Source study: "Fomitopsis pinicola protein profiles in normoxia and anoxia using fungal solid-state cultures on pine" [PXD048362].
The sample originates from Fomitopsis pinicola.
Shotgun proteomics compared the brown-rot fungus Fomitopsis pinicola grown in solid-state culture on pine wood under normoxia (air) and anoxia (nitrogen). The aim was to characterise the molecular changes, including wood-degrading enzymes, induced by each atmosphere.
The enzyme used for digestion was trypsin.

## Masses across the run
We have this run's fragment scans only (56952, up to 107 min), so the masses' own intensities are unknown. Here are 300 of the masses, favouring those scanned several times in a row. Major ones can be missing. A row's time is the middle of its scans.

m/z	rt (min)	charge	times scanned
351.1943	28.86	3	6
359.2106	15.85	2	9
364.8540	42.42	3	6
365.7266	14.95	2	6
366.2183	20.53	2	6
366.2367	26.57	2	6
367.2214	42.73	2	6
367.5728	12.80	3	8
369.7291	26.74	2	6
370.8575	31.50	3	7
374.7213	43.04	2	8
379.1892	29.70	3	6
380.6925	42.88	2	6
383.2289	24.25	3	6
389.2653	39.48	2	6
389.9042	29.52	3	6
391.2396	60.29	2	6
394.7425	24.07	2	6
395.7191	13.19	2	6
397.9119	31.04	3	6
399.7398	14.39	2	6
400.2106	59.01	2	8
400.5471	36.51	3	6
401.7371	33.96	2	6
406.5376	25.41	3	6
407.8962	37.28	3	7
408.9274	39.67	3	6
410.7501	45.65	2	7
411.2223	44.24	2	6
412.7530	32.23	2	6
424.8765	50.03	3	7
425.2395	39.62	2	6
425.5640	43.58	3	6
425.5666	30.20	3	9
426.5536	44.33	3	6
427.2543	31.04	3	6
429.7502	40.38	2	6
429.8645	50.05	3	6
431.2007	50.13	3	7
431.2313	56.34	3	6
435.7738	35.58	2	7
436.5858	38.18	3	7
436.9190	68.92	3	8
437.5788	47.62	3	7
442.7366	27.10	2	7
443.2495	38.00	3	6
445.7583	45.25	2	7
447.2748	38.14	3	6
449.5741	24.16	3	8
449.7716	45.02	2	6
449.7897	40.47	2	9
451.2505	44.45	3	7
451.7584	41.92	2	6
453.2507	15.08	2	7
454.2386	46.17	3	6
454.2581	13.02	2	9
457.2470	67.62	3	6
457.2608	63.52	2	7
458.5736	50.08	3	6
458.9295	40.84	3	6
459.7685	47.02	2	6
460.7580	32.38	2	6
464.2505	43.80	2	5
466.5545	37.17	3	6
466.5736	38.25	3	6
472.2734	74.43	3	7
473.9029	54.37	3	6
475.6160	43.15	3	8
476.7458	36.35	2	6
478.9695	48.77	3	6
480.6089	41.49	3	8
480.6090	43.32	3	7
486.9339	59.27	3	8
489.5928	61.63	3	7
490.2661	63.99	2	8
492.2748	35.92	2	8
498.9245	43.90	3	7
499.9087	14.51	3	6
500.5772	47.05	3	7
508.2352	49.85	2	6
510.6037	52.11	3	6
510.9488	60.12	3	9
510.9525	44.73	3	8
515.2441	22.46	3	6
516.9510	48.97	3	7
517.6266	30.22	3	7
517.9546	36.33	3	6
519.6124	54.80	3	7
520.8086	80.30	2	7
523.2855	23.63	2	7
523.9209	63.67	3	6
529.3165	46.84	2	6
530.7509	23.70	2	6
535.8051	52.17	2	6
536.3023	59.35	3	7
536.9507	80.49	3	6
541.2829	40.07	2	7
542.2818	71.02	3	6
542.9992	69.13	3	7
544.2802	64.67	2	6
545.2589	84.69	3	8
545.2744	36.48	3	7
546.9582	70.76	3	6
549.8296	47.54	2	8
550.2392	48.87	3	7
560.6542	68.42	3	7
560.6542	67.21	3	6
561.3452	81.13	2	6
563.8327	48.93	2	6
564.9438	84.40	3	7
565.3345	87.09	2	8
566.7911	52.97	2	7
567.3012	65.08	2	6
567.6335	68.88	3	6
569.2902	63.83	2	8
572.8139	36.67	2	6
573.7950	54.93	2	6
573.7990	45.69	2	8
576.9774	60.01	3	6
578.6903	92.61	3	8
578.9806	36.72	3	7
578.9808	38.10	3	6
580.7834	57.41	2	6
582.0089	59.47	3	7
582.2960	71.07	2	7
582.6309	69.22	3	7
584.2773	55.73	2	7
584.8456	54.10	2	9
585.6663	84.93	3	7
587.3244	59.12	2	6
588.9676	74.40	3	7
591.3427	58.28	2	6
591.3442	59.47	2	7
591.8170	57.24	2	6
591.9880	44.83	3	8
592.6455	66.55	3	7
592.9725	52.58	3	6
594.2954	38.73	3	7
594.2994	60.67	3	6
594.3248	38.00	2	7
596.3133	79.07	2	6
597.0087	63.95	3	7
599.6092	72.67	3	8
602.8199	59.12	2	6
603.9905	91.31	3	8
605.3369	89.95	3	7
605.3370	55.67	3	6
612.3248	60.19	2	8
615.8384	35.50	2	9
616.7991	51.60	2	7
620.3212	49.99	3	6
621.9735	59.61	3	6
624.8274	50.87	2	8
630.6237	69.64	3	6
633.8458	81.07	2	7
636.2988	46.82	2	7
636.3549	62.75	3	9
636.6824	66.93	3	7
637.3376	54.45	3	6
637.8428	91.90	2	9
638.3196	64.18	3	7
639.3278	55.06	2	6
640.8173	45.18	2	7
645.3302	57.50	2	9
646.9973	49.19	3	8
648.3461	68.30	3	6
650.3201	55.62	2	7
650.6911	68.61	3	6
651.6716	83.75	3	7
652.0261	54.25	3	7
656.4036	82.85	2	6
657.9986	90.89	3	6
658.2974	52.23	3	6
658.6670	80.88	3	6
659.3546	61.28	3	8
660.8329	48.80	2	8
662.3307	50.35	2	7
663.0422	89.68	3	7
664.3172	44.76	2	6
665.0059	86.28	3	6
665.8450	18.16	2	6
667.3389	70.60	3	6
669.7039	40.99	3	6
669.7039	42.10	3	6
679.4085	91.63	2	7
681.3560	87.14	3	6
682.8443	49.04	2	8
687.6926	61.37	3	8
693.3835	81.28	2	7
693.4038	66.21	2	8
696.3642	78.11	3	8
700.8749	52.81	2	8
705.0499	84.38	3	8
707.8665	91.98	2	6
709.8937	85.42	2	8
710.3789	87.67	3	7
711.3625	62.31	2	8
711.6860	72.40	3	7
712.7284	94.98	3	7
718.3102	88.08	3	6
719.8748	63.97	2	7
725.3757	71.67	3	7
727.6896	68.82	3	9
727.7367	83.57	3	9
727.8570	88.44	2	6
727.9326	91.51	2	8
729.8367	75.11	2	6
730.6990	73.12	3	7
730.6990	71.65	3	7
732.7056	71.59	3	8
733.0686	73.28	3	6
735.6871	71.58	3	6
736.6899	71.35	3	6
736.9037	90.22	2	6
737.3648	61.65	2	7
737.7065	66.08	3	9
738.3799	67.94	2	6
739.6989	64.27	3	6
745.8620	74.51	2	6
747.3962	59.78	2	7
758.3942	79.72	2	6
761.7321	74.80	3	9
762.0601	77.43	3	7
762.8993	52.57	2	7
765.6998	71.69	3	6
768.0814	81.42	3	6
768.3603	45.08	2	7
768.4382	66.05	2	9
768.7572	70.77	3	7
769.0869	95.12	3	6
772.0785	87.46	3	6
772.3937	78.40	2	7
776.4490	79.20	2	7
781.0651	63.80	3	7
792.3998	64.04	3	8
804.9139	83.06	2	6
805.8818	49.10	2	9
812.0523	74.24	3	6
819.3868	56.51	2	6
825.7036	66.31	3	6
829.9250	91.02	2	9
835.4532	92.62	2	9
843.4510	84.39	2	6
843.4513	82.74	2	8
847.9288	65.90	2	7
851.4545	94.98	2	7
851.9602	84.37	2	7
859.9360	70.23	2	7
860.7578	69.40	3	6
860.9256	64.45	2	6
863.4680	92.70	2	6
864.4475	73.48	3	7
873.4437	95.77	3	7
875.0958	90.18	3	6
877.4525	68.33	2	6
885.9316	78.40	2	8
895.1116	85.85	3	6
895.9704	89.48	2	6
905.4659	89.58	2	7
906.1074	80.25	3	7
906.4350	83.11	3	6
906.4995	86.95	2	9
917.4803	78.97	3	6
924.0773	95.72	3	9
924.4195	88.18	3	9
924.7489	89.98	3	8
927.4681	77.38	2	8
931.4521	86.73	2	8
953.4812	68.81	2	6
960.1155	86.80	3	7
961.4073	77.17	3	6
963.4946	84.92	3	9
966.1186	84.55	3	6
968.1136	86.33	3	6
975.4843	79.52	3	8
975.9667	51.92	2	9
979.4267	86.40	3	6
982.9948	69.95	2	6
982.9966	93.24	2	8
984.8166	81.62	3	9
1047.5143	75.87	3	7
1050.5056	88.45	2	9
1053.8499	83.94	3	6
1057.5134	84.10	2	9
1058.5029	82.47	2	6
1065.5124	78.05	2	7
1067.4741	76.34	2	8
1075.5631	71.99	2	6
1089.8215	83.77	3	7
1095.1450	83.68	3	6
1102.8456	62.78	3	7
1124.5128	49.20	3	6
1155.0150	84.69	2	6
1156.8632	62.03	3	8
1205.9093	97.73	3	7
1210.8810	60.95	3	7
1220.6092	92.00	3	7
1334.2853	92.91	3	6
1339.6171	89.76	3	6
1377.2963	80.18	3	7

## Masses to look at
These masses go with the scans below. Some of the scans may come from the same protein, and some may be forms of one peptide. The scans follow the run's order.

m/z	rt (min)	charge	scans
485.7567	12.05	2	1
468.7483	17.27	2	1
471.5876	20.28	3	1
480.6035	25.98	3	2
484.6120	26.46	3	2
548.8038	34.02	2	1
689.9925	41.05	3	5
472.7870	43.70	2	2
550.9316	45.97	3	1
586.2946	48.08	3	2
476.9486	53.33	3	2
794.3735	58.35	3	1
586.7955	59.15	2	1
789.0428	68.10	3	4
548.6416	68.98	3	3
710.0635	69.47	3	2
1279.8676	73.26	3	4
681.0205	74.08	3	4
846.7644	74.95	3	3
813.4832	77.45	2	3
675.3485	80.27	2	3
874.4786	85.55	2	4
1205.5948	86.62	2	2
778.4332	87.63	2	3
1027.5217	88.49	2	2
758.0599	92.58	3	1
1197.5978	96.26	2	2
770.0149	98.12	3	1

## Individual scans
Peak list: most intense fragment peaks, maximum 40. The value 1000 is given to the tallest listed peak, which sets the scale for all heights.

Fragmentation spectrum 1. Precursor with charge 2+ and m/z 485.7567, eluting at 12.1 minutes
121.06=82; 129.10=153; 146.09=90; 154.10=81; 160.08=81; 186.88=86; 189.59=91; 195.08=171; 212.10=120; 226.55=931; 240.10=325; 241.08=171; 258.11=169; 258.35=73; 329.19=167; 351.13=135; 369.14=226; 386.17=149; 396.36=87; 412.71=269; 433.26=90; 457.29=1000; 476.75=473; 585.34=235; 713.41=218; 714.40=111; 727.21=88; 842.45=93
Fragment matches: y4 457.29 | y5 585.34 | y6 713.41 | y7 842.45 | b2 258.11 | b3 386.17 | b7++ 412.71 | y1-H2O 129.10 | b2-H2O 240.10 | b2-NH3 241.08 | b3-NH3 369.14 | parent-H2O++ 476.75
Best candidate: QEQQPGRK (firm, 98%)

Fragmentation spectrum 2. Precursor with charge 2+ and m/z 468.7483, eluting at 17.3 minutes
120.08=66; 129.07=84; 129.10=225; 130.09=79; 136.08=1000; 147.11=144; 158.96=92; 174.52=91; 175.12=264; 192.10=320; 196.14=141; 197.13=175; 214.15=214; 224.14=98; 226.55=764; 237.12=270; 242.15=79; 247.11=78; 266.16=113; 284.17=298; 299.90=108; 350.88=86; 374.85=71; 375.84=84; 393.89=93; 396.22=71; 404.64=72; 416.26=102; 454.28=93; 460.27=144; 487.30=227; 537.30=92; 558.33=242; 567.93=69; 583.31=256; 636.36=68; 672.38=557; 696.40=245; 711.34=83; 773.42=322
Fragment matches: y1 175.12 | y3 416.26 | y4 487.30 | y5 558.33 | y6 672.38 | y7 773.42 | b2-H2O 247.11 | a2 237.12 | imm. Y 136.08
Best candidate: YTNAALQR (firm, 99%)

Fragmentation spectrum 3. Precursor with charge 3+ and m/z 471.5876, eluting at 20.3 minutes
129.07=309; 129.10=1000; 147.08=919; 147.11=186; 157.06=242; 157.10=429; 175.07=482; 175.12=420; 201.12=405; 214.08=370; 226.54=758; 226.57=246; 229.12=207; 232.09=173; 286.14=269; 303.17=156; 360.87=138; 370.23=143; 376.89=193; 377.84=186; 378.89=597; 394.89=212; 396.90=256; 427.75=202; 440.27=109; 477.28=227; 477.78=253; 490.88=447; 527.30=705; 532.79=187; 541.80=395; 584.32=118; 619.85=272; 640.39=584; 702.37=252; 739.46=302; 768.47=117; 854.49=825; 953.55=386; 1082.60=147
Fragment matches: y1 175.12 | y3 440.27 | y4 527.30 | y5 640.39 | y6 739.46 | y6++ 370.23 | y7 854.49 | y7++ 427.75 | y8 953.55 | y8++ 477.28 | y9 1082.60 | y9++ 541.80 | y11++ 619.85 | b2 175.07 | b3 232.09 | b2-H2O 157.06 | b3-H2O 214.08 | a2 147.08 | GV-CO internal 129.10 | GV internal 157.10 | IS internal 201.12 | VE internal 229.12 | GVE internal 286.14 | y8++ iso1 477.78
Best candidate: SSGVEVDVISHKR (firm, 99%)

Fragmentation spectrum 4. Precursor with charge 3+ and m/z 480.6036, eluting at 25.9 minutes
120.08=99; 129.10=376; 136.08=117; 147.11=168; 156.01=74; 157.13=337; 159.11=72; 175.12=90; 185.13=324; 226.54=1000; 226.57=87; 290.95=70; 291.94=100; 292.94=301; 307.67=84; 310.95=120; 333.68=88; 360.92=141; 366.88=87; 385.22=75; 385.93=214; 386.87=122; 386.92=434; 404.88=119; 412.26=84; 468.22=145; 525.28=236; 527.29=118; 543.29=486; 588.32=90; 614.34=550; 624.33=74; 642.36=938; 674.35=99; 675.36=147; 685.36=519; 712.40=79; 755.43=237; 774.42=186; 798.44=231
Fragment matches: y1 147.11 | y5 527.29 | y6++ 307.67 | y7 685.36 | y8 798.44 | b3 385.22 | b5 543.29 | b6 642.36 | b7 755.43 | y1-H2O 129.10 | b5-H2O 525.28
Best candidate: RLDASVLASGSHVK (firm, 99%)

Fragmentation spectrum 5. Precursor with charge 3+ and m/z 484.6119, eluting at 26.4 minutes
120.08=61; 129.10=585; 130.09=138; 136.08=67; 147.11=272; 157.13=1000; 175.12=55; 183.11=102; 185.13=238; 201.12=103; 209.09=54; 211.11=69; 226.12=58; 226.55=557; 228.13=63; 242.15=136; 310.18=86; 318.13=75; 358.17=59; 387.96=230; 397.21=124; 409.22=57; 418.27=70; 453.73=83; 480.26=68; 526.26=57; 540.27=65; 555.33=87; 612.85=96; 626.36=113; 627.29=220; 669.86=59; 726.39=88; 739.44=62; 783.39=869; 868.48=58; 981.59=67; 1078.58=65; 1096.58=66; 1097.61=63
Fragment matches: y1 147.11 | y4 418.27 | y5 555.33 | y6 626.36 | y7 739.44 | y8 868.48 | y10 1096.58 | y11++ 612.85 | b2 228.13 | y1-H2O 129.10 | y1-NH3 130.09 | y4-NH3++ 201.12 | y10-H2O 1078.58 | b2-NH3 211.11 | LAHS internal 409.22
Best candidate: LNKDLELAHSAIK (firm, 99%)

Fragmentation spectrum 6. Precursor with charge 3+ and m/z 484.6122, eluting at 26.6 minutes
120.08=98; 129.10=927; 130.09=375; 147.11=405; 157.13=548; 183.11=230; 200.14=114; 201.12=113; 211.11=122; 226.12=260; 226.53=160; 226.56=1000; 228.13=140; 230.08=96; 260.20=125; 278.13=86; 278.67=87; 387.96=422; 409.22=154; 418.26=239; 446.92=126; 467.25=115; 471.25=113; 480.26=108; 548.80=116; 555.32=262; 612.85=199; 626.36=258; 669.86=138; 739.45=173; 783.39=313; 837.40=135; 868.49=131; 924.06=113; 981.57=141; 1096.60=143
Same precursor as scan 5 and at about the same time. Recurring here: that scan's y1, y4, y5, y6, y7, y8, y10 and y11++.
Fragment matches: y1 147.11 | y2 260.20 | y4 418.26 | y5 555.32 | y6 626.36 | y7 739.45 | y8 868.49 | y9 981.57 | y10 1096.60 | y10++ 548.80 | y11++ 612.85 | y12++ 669.86 | y12+++ 446.92 | b2 228.13 | b4 471.25 | y1-H2O 129.10 | y1-NH3 130.09 | y4-NH3++ 201.12 | b2-NH3 211.11 | a2 200.14 | LAHS internal 409.22
Best candidate: LNKDLELAHSAIK (firm, 99%)

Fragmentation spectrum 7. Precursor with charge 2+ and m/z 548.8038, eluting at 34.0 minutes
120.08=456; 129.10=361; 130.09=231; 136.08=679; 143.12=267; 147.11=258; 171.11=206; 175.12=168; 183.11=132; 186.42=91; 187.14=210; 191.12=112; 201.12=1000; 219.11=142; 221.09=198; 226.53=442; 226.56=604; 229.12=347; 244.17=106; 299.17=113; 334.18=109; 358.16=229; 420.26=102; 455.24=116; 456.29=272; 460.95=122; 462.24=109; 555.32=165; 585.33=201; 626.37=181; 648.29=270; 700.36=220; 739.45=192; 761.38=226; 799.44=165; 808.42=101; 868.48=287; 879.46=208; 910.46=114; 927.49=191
Against scan 5, the neutral mass is about 355.22 Da lighter. Recurring here: that scan's y1, y5, y6, y7 and y8.
Fragment matches: y1 147.11 | y5 555.32 | y6 626.37 | y7 739.45 | y8 868.48 | b2 229.12 | b3 358.16 | y1-H2O 129.10 | y1-NH3 130.09 | a2 201.12
Best candidate: DLELAHSAIK (firm, 99%)
Likely interfering peptide: AVQVDEPALR/2 at m/z 549.30, with b2 171.11 | y1 175.12 | b3 299.17 | y4 456.29 | y5 585.33 | y6 700.36 | y7 799.44 | y8 927.49

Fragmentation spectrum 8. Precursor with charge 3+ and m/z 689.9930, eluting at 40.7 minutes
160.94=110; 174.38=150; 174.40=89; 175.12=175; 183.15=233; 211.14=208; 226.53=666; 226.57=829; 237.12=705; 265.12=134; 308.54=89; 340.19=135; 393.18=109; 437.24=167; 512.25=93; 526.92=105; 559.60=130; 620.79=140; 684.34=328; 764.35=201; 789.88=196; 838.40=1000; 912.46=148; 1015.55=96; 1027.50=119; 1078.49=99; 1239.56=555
Fragment matches: y1 175.12 | y4 512.25 | y6 684.34 | y8 912.46 | y9 1027.50 | y11 1239.56 | y14++ 789.88 | y15++ 838.40 | b2 265.12 | b3 393.18 | a2 237.12 | PI-CO internal 183.15 | PI internal 211.14 | PIE internal 340.19
Best candidate: TYQPPIEPDDEVTAEHAR (firm, 99%)

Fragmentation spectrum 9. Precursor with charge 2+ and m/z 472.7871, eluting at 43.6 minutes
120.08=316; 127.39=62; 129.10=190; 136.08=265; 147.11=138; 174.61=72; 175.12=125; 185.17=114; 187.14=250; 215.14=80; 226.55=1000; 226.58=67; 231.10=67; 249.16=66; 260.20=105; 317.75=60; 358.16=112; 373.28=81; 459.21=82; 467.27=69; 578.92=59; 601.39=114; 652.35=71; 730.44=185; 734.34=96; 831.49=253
Fragment matches: y1 147.11 | y2 260.20 | y5 601.39 | y6 730.44 | y7 831.49 | b2 215.14 | y1-H2O 129.10 | a2 187.14 | EVE internal 358.16
Best candidate: LTEVEIIK (firm, 99%)

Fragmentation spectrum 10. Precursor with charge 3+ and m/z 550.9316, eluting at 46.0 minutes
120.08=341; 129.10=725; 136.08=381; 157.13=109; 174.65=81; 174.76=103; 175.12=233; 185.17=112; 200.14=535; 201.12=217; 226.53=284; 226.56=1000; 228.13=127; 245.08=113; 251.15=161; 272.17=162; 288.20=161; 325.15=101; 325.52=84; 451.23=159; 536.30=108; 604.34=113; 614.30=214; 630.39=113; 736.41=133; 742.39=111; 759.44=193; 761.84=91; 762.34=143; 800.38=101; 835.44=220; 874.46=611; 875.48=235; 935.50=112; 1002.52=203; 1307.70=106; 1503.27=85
Fragment matches: y1 175.12 | y3 451.23 | y4 614.30 | y5 742.39 | y7 1002.52 | y11++ 761.84 | b5++ 325.15 | imm. F 120.08 | imm. Y 136.08
Best candidate: KFDEEPYKYFER (firm, 99%)

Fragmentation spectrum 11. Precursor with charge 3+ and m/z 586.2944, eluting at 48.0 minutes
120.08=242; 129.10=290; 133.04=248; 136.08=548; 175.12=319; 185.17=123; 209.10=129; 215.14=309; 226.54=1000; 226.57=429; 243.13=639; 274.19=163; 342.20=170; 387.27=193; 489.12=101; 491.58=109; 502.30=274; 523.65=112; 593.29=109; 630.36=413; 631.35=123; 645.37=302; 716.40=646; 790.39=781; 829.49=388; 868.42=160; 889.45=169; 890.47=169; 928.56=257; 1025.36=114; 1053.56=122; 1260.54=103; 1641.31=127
Fragment matches: y1 175.12 | y2 274.19 | y3 387.27 | y4 502.30 | y5 630.36 | y6 790.39 | y7 889.45 | b7 868.42 | imm. F 120.08 | imm. C(cam) 133.04 | imm. Y 136.08
Best candidate: VKENFSYVC[Carbamidomethyl]QDIVR (firm, 99%)

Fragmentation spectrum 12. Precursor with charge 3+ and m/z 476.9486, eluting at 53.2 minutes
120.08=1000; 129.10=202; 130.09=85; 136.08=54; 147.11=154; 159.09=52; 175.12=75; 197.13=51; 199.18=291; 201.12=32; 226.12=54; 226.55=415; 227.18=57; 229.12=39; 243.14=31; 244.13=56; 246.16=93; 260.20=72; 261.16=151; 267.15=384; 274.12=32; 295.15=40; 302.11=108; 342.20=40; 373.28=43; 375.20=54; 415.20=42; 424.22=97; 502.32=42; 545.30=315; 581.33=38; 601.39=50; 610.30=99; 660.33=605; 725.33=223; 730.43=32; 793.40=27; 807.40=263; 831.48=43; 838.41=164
Against scan 9, the neutral mass is about 484.26 Da heavier. The peaks in common include scan 9's y1, y2, y5, y6 and y7.
Fragment matches: y1 147.11 | y2 260.20 | y3 373.28 | y4 502.32 | y5 601.39 | y6 730.43 | y7 831.48 | b4++ 243.14 | y1-H2O 129.10 | y1-NH3 130.09 | b5-NH3 581.33
Best candidate: QLDKLTEVEIIK (good, 90%)
Likely interfering peptide: ILDWYNK/2 at m/z 476.25, with b2 227.18 | y2 261.16 | b3 342.20 | y3 424.22 | y4 610.30 | y5 725.33 | y6 838.41

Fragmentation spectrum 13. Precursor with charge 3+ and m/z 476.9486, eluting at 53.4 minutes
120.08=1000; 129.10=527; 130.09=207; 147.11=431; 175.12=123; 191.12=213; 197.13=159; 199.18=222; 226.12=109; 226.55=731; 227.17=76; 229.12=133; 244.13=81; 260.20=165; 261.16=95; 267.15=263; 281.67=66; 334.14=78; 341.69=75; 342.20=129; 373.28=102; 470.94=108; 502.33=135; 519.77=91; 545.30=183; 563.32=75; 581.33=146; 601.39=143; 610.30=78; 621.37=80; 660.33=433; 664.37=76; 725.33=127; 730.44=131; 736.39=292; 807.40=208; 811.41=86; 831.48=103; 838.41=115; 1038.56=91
The same precursor as scan 12 and at about the same time. Recurring here: scan 12's y1, y2, y3, y4, y5, y6 and y7.
Fragment matches: y1 147.11 | y2 260.20 | y3 373.28 | y4 502.33 | y5 601.39 | y6 730.44 | y7 831.48 | y1-H2O 129.10 | y1-NH3 130.09 | b5-NH3 581.33 | b6-NH3++ 341.69 | b9-H2O++ 519.77 | parent-H2O+++ 470.94
Best candidate: QLDKLTEVEIIK (firm, 99%)
Likely interfering peptide: ILDWYNK/2 at m/z 476.25, with b2 227.17 | y2 261.16 | b3 342.20 | y4 610.30 | y5 725.33 | y6 838.41

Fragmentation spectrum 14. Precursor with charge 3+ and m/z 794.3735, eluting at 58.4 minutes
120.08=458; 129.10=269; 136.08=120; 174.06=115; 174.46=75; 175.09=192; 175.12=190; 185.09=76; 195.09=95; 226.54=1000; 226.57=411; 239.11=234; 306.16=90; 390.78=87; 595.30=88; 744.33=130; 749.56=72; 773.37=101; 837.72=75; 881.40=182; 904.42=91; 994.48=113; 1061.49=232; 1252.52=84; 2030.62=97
Fragment matches: y1 175.12 | y5 744.33 | y6 881.40 | y7 994.48 | b2 239.11 | imm. Y 136.08
Best candidate: THM[Oxidation]LDLISTTEEIHYENYR (good, 90%)

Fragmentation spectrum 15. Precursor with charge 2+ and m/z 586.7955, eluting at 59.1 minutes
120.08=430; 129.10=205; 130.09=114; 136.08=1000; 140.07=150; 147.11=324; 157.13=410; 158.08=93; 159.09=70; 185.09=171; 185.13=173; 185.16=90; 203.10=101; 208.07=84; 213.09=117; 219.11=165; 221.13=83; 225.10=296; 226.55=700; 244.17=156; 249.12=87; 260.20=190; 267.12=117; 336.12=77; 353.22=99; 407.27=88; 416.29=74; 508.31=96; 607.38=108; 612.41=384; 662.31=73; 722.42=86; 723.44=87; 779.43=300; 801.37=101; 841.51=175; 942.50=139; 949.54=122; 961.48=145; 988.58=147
Fragment matches: y1 147.11 | y2 260.20 | y3 407.27 | y4 508.31 | y5 607.38 | y6 722.42 | y7 779.43 | y8 942.50 | y1-H2O 129.10 | y1-NH3 130.09 | b2-H2O 213.09 | a2 203.10 | TF-CO internal 221.13 | TF internal 249.12 | YGD internal 336.12 | imm. F 120.08 | imm. Y 136.08
Best candidate: ETYGDVTFLK (firm, 99%)

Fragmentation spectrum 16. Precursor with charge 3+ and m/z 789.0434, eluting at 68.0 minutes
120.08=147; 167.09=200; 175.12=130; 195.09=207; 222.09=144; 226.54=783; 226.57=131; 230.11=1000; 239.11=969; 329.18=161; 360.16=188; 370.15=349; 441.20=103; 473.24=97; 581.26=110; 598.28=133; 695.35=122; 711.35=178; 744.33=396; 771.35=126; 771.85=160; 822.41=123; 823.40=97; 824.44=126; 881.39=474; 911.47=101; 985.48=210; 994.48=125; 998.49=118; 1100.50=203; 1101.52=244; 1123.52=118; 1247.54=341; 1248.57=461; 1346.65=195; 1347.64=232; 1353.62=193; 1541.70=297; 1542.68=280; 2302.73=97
Relative to scan 14, this peptide measures about 15.99 Da lighter. The peaks in common include that scan's b2, y1, y5, y6 and y7.
Fragment matches: y1 175.12 | y4 581.26 | y5 744.33 | y6 881.39 | y6++ 441.20 | y7 994.48 | y8 1123.52 | y10 1353.62 | y12 1541.70 | y12++ 771.35 | y16++ 998.49 | b2 239.11 | b3 370.15 | b6 711.35 | b7 824.44 | b8 911.47 | MLD internal 360.16 | MLDL internal 473.24
Best candidate: THMLDLISTTEEIHYENYR (firm, 99%)
Likely interfering peptide: TQVFDYQASDFVR/2 at m/z 788.38, with b2 230.11 | b3 329.18 | y7 822.41 | y8 985.48 | y9 1100.50 | y11 1346.65

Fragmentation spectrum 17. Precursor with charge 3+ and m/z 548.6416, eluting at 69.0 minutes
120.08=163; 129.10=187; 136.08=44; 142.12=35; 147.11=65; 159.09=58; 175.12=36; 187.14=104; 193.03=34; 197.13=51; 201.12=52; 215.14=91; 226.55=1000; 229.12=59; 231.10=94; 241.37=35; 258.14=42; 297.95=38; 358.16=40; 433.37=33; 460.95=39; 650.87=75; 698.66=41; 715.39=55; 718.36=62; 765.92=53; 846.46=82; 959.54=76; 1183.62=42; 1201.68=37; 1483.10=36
Compared with scan 9, the neutral mass is about 699.34 Da heavier. Recurring here: scan 9's b2 and y1. Shifted by that mass: scan 9's y2 to 959.54 (y8 here).
Fragment matches: y1 147.11 | y6 718.36 | y7 846.46 | y8 959.54 | y11++ 650.87 | y12++ 715.39 | y13++ 765.92 | b2 215.14 | y1-H2O 129.10 | y2-H2O 258.14 | b2-H2O 197.13 | a2 187.14 | EVE internal 358.16
Best candidate: LTEVEIIKAELEEK (firm, 99%)

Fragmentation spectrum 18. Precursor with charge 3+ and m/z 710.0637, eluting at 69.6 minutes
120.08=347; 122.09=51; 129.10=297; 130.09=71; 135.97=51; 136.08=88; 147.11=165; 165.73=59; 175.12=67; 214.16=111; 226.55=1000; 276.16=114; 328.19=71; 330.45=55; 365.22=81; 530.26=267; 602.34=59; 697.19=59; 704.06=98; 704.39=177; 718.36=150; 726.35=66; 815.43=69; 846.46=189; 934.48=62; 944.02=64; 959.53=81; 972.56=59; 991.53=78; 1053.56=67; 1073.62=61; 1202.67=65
Against scan 17, the neutral mass is about 484.27 Da heavier. Recurring here: that scan's y1, y6, y7 and y8.
Fragment matches: y1 147.11 | y2 276.16 | y6 718.36 | y7 846.46 | y8 959.53 | y16++ 944.02 | b17++ 991.53 | y1-H2O 129.10 | y1-NH3 130.09 | a2 214.16 | parent-H2O+++ 704.06 | parent-NH3+++ 704.39
Best candidate: QLDKLTEVEIIKAELEEK (good, 90%)

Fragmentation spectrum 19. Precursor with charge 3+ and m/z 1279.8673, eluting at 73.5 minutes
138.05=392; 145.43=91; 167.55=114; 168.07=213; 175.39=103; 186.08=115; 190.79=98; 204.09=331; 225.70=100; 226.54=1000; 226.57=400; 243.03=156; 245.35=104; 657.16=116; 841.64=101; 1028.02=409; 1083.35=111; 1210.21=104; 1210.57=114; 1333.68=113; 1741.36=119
Fragment matches: none
Best candidate: no reliable match

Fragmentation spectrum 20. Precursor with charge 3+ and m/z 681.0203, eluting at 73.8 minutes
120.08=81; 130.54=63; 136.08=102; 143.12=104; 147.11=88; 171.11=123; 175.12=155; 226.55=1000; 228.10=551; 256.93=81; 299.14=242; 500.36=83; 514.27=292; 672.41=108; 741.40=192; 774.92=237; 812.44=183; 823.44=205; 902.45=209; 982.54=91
Fragment matches: y1 175.12 | y4 514.27 | y6 741.40 | y7 812.44 | y9 982.54 | y15++ 774.92 | y16++ 823.44 | b2 228.10 | b3 299.14 | GI-CO internal 143.12 | GI internal 171.11
Best candidate: [Acetyl]-ANAPPPPSDGIGIANLPNQR (good, 90%)

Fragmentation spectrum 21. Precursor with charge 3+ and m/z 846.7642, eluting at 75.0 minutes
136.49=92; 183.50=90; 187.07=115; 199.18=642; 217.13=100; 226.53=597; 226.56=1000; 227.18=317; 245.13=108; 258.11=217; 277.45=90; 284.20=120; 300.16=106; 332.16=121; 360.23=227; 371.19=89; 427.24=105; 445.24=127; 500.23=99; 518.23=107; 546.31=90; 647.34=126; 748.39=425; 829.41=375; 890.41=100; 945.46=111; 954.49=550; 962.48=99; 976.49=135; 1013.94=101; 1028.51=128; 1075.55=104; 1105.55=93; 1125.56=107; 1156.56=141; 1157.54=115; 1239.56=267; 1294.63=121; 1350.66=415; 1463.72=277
Fragment matches: y3 360.23 | y5 546.31 | y6 647.34 | y7 748.39 | y9 976.49 | y10 1105.55 | y13 1350.66 | y14 1463.72 | y18++ 954.49 | y22++ 1156.56 | b2 227.18 | b3 284.20 | b9 962.48 | b10 1075.55 | a2 199.18 | GE internal 187.07 | PF-CO internal 217.13 | PF internal 245.13 | GEA internal 258.11 | LGE internal 300.16 | PFS internal 332.16 | LGEA internal 371.19 | PFSI internal 445.24
Best candidate: ILGEAM[Oxidation]PFSIIGSTEEVTTADGRK (firm, 99%)

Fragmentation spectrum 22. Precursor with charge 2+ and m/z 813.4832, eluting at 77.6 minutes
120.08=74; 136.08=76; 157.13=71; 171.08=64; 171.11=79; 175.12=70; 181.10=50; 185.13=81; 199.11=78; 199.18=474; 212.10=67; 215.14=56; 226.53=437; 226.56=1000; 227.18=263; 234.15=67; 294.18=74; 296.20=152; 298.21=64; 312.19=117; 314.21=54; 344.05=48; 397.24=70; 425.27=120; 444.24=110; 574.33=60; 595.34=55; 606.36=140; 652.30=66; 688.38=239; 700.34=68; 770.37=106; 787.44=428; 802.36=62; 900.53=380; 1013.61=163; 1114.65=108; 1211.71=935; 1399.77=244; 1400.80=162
Fragment matches: y1 175.12 | y6 574.33 | y7 688.38 | y8 787.44 | y9 900.53 | y10 1013.61 | y11 1114.65 | y12 1211.71 | y12++ 606.36 | y14 1399.77 | b2 227.18 | b3 314.21 | b3-H2O 296.20 | b4-H2O 397.24 | b6-H2O 595.34 | a2 199.18 | VA internal 171.11 | TP-H2O internal 181.10 | TP internal 199.11 | TL internal 215.14 | PTL-H2O internal 294.18 | PTL internal 312.19 | PTLI internal 425.27
Best candidate: LLSTPTLIVNSVAAAR (firm, 99%)

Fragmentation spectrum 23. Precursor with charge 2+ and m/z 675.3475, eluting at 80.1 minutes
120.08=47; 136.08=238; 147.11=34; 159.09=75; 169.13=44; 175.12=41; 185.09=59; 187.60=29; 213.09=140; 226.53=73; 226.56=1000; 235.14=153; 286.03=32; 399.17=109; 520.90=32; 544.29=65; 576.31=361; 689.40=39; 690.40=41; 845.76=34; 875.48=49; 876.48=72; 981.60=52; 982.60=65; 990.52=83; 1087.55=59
Fragment matches: y1 147.11 | y6 576.31 | y7 689.40 | y8 875.48 | y9 990.52 | y10 1087.55 | y10++ 544.29 | a2 235.14 | PDW internal 399.17 | imm. F 120.08 | imm. Y 136.08 | imm. W 159.09
Best candidate: YVPDWLPGAGFK (firm, 99%)

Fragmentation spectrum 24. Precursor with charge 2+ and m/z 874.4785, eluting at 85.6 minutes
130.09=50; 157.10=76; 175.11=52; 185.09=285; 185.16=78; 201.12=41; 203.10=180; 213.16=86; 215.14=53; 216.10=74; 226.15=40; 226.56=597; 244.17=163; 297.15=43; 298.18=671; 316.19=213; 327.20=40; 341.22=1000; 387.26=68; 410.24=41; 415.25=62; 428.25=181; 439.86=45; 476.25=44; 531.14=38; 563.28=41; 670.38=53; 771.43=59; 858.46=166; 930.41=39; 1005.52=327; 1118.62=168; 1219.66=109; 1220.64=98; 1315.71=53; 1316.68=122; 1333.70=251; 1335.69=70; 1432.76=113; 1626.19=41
Fragment matches: y2 244.17 | y3 341.22 | y4 428.25 | y6 670.38 | y7 771.43 | y8 858.46 | y9 1005.52 | y10 1118.62 | y11 1219.66 | y12 1333.70 | y13 1432.76 | b2 203.10 | b3 316.19 | b4 415.25 | y1-NH3 130.09 | y2-H2O 226.15 | y4-H2O 410.24 | y12-H2O 1315.71 | y12-NH3 1316.68 | b2-H2O 185.09 | b3-H2O 298.18 | a2 175.11 | a4 387.26 | LV-CO internal 185.16 | LS internal 201.12 | LV internal 213.16 | TL internal 215.14 | NT internal 216.10 | LVN internal 327.20 | NTLF internal 476.25
Best candidate: TTLVNTLFSTELSPPK (firm, 99%)

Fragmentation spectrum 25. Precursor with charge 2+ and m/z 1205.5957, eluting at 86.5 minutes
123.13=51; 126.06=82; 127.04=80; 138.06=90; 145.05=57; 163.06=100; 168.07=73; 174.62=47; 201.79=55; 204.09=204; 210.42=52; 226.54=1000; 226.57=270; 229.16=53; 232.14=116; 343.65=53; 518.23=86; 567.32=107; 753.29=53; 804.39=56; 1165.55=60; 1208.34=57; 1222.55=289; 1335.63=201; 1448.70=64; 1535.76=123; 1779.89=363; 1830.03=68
Against scan 21, the neutral mass is about 128.09 Da lighter. Shifted by that mass: that scan's y3 to 232.14 (y2 here), y13 to 1222.55 (y12 here), y14 to 1335.63 (y13 here).
Fragment matches: y2 232.14 | y11 1165.55 | y12 1222.55 | y13 1335.63 | y14 1448.70 | y15 1535.76 | y17 1779.89 | b6-CH4SO 567.32
Best candidate: ILGEAM[Oxidation]PFSIIGSTEEVTTADGR (good, 90%)

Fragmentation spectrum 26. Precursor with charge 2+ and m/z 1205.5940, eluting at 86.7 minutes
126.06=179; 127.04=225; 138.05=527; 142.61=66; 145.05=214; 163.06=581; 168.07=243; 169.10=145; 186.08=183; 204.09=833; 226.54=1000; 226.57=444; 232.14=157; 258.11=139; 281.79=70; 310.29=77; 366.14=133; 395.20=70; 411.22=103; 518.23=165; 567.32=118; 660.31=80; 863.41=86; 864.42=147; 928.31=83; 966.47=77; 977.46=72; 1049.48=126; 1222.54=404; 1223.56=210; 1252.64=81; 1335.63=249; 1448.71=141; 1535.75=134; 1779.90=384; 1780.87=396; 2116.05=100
Same precursor as scan 25 and at about the same time. The peaks in common include that scan's y2, y12, y13, y14, y15 and y17.
Fragment matches: y2 232.14 | y9 977.46 | y12 1222.54 | y13 1335.63 | y14 1448.71 | y15 1535.75 | y17 1779.90 | b6-CH4SO 567.32
Best candidate: ILGEAM[Oxidation]PFSIIGSTEEVTTADGR (good, 90%)

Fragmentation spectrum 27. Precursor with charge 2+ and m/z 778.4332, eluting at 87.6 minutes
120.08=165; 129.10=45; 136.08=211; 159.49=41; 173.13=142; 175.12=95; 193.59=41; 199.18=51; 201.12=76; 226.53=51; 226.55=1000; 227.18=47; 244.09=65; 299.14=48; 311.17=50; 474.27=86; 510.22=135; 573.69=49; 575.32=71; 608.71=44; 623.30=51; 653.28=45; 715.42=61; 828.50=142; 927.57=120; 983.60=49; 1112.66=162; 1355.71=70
Fragment matches: y1 175.12 | y3 474.27 | y5 715.42 | y6 828.50 | y7 927.57 | y9 1112.66 | b2 201.12 | a2 173.13
Best candidate: TVNEGQVLQLWLR (firm, 99%)

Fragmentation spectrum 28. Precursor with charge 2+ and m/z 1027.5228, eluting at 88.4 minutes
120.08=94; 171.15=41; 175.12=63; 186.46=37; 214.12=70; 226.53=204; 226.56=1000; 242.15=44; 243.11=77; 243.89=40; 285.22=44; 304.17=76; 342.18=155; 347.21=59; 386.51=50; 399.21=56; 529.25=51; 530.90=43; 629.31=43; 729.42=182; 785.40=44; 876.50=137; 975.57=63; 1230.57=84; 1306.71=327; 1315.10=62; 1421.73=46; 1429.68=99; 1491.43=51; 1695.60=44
Fragment matches: y1 175.12 | y3 347.21 | y7 729.42 | y8 876.50 | y9 975.57 | y12 1306.71 | y13 1421.73 | b3 304.17 | b6-NH3 529.25 | AGN internal 243.11 | imm. F 120.08
Best candidate: VGFAGNSDPSFVFPTAIATR (good, 90%)

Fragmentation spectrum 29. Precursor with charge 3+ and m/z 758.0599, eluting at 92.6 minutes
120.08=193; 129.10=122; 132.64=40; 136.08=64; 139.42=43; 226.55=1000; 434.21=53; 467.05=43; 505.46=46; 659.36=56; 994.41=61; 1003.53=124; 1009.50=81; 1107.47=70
Fragment matches: y6 659.36 | y10 1003.53 | b11 1009.50 | y1-H2O 129.10 | imm. F 120.08
Best candidate: APTADVPNTAAFLGGMVAQEAIK (tentative, 60%)

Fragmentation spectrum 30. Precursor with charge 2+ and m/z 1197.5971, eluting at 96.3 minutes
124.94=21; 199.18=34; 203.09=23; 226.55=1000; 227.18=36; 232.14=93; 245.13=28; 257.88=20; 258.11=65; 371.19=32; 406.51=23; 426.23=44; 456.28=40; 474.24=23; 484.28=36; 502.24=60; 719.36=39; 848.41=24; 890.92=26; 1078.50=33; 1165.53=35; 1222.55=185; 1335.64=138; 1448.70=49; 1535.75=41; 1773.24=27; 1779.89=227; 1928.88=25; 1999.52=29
Relative to scan 26, this peptide measures about 15.99 Da lighter. Recurring here: scan 26's y2, y12, y13, y15 and y17.
Fragment matches: y2 232.14 | y7 719.36 | y8 848.41 | y10 1078.50 | y11 1165.53 | y12 1222.55 | y13 1335.64 | y15 1535.75 | y17 1779.89 | b2 227.18 | b5 484.28 | a2 199.18 | a5 456.28 | GEA internal 258.11 | LGEA internal 371.19
Best candidate: ILGEAMPFSIIGSTEEVTTADGR (firm, 99%)

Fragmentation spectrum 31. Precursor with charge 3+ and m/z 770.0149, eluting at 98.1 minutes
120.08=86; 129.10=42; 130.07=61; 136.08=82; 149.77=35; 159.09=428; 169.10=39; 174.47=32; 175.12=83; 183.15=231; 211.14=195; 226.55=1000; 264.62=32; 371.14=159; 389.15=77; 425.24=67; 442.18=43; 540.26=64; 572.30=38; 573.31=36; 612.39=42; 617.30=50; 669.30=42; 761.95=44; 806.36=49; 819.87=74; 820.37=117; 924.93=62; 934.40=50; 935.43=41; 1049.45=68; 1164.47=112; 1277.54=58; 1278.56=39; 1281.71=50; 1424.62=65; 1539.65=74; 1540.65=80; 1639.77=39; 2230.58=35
Fragment matches: y1 175.12 | y4 540.26 | y5 669.30 | y6 806.36 | y7 934.40 | y8 1049.45 | y9 1164.47 | y10 1277.54 | y11 1424.62 | y12 1539.65 | y13++ 819.87 | y15++ 924.93 | b3 389.15 | b14 1639.77 | b14++ 820.37 | b3-H2O 371.14 | b4-H2O 442.18 | AP internal 169.10 | PI-CO internal 183.15 | PI internal 211.14 | PIVD internal 425.24 | imm. F 120.08 | imm. Y 136.08 | imm. W 159.09 | y12 iso1 1540.65
Best candidate: DSWAPIVDFIDDQHEAYMR (firm, 99%)

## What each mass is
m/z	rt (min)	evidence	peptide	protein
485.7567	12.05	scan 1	QEQQPGRK	Septin-type G domain-containing protein (S8DQJ7)
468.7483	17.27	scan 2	YTNAALQR	COP9 signalosome complex subunit 3 (S8DL47)
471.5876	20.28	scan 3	SSGVEVDVISHKR	Uncharacterized protein (S8FX09)
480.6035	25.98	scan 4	RLDASVLASGSHVK	Uncharacterized protein (S8FX09)
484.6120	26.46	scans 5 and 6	LNKDLELAHSAIK	Septin-type G domain-containing protein (S8DQJ7)
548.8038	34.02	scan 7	DLELAHSAIK	Septin-type G domain-containing protein (S8DQJ7)
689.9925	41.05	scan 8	TYQPPIEPDDEVTAEHAR	Septin-type G domain-containing protein (S8DQJ7)
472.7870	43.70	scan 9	LTEVEIIK	Septin-type G domain-containing protein (S8DQJ7)
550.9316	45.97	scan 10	KFDEEPYKYFER	Uncharacterized protein (S8FX09)
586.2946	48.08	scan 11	VKENFSYVC[Carbamidomethyl]QDIVR	Uncharacterized protein (S8FX09)
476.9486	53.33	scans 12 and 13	QLDKLTEVEIIK	Septin-type G domain-containing protein (S8DQJ7)
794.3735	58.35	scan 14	THM[Oxidation]LDLISTTEEIHYENYR	Septin-type G domain-containing protein (S8DQJ7)
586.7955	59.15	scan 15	ETYGDVTFLK	Cytochrome P450 (S8E5Q1)
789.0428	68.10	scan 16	THMLDLISTTEEIHYENYR	Septin-type G domain-containing protein (S8DQJ7)
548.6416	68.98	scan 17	LTEVEIIKAELEEK	Septin-type G domain-containing protein (S8DQJ7)
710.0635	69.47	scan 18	QLDKLTEVEIIKAELEEK	Septin-type G domain-containing protein (S8DQJ7)
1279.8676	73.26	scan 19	unknown	-
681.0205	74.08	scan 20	[Acetyl]-ANAPPPPSDGIGIANLPNQR	Septin-type G domain-containing protein (S8DQJ7)
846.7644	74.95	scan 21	ILGEAM[Oxidation]PFSIIGSTEEVTTADGRK	Septin-type G domain-containing protein (S8DQJ7)
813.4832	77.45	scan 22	LLSTPTLIVNSVAAAR	Cytochrome P450 (S8E5Q1)
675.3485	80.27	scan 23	YVPDWLPGAGFK	Cytochrome P450 (S8E5Q1)
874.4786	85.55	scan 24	TTLVNTLFSTELSPPK	Septin-type G domain-containing protein (S8DQJ7)
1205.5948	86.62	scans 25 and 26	ILGEAM[Oxidation]PFSIIGSTEEVTTADGR	Septin-type G domain-containing protein (S8DQJ7)
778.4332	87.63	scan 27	TVNEGQVLQLWLR	NADP-dependent oxidoreductase domain-containing protein (S8DZX5)
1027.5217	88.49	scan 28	VGFAGNSDPSFVFPTAIATR	Uncharacterized protein (S8FX09)
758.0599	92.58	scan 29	APTADVPNTAAFLGGMVAQEAIK (uncertain)	NEDD8-activating enzyme E1 regulatory subunit (S8EB36), if the peptide is right
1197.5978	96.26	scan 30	ILGEAMPFSIIGSTEEVTTADGR	Septin-type G domain-containing protein (S8DQJ7)
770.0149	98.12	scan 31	DSWAPIVDFIDDQHEAYMR	Septin-type G domain-containing protein (S8DQJ7)

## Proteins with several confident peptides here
- Scans 1, 5, 6, 7, 8, 9, 12, 13, 14, 16, 17, 18, 20, 21, 24, 25, 26, 30 and 31: 14 peptides of Septin-type G domain-containing protein (FOMPIDRAFT_1170470, S8DQJ7, Fomitopsis schrenkii). These scans cover residues 2-21, 45-60, 69-86, 108-134, 205-246, 277-295 and 353-365 of its 385 residues.
- Scans 3, 4, 10, 11 and 28: 5 peptides of Uncharacterized protein (FOMPIDRAFT_1027245, S8FX09, Fomitopsis schrenkii). These scans cover residues 18-37, 240-253, 257-268 and 359-385 of its 431 residues.
- Scans 15, 22 and 23: 3 peptides of Cytochrome P450 (FOMPIDRAFT_1123461, S8E5Q1, Fomitopsis schrenkii). These scans cover residues 71-96 and 234-245 of its 319 residues.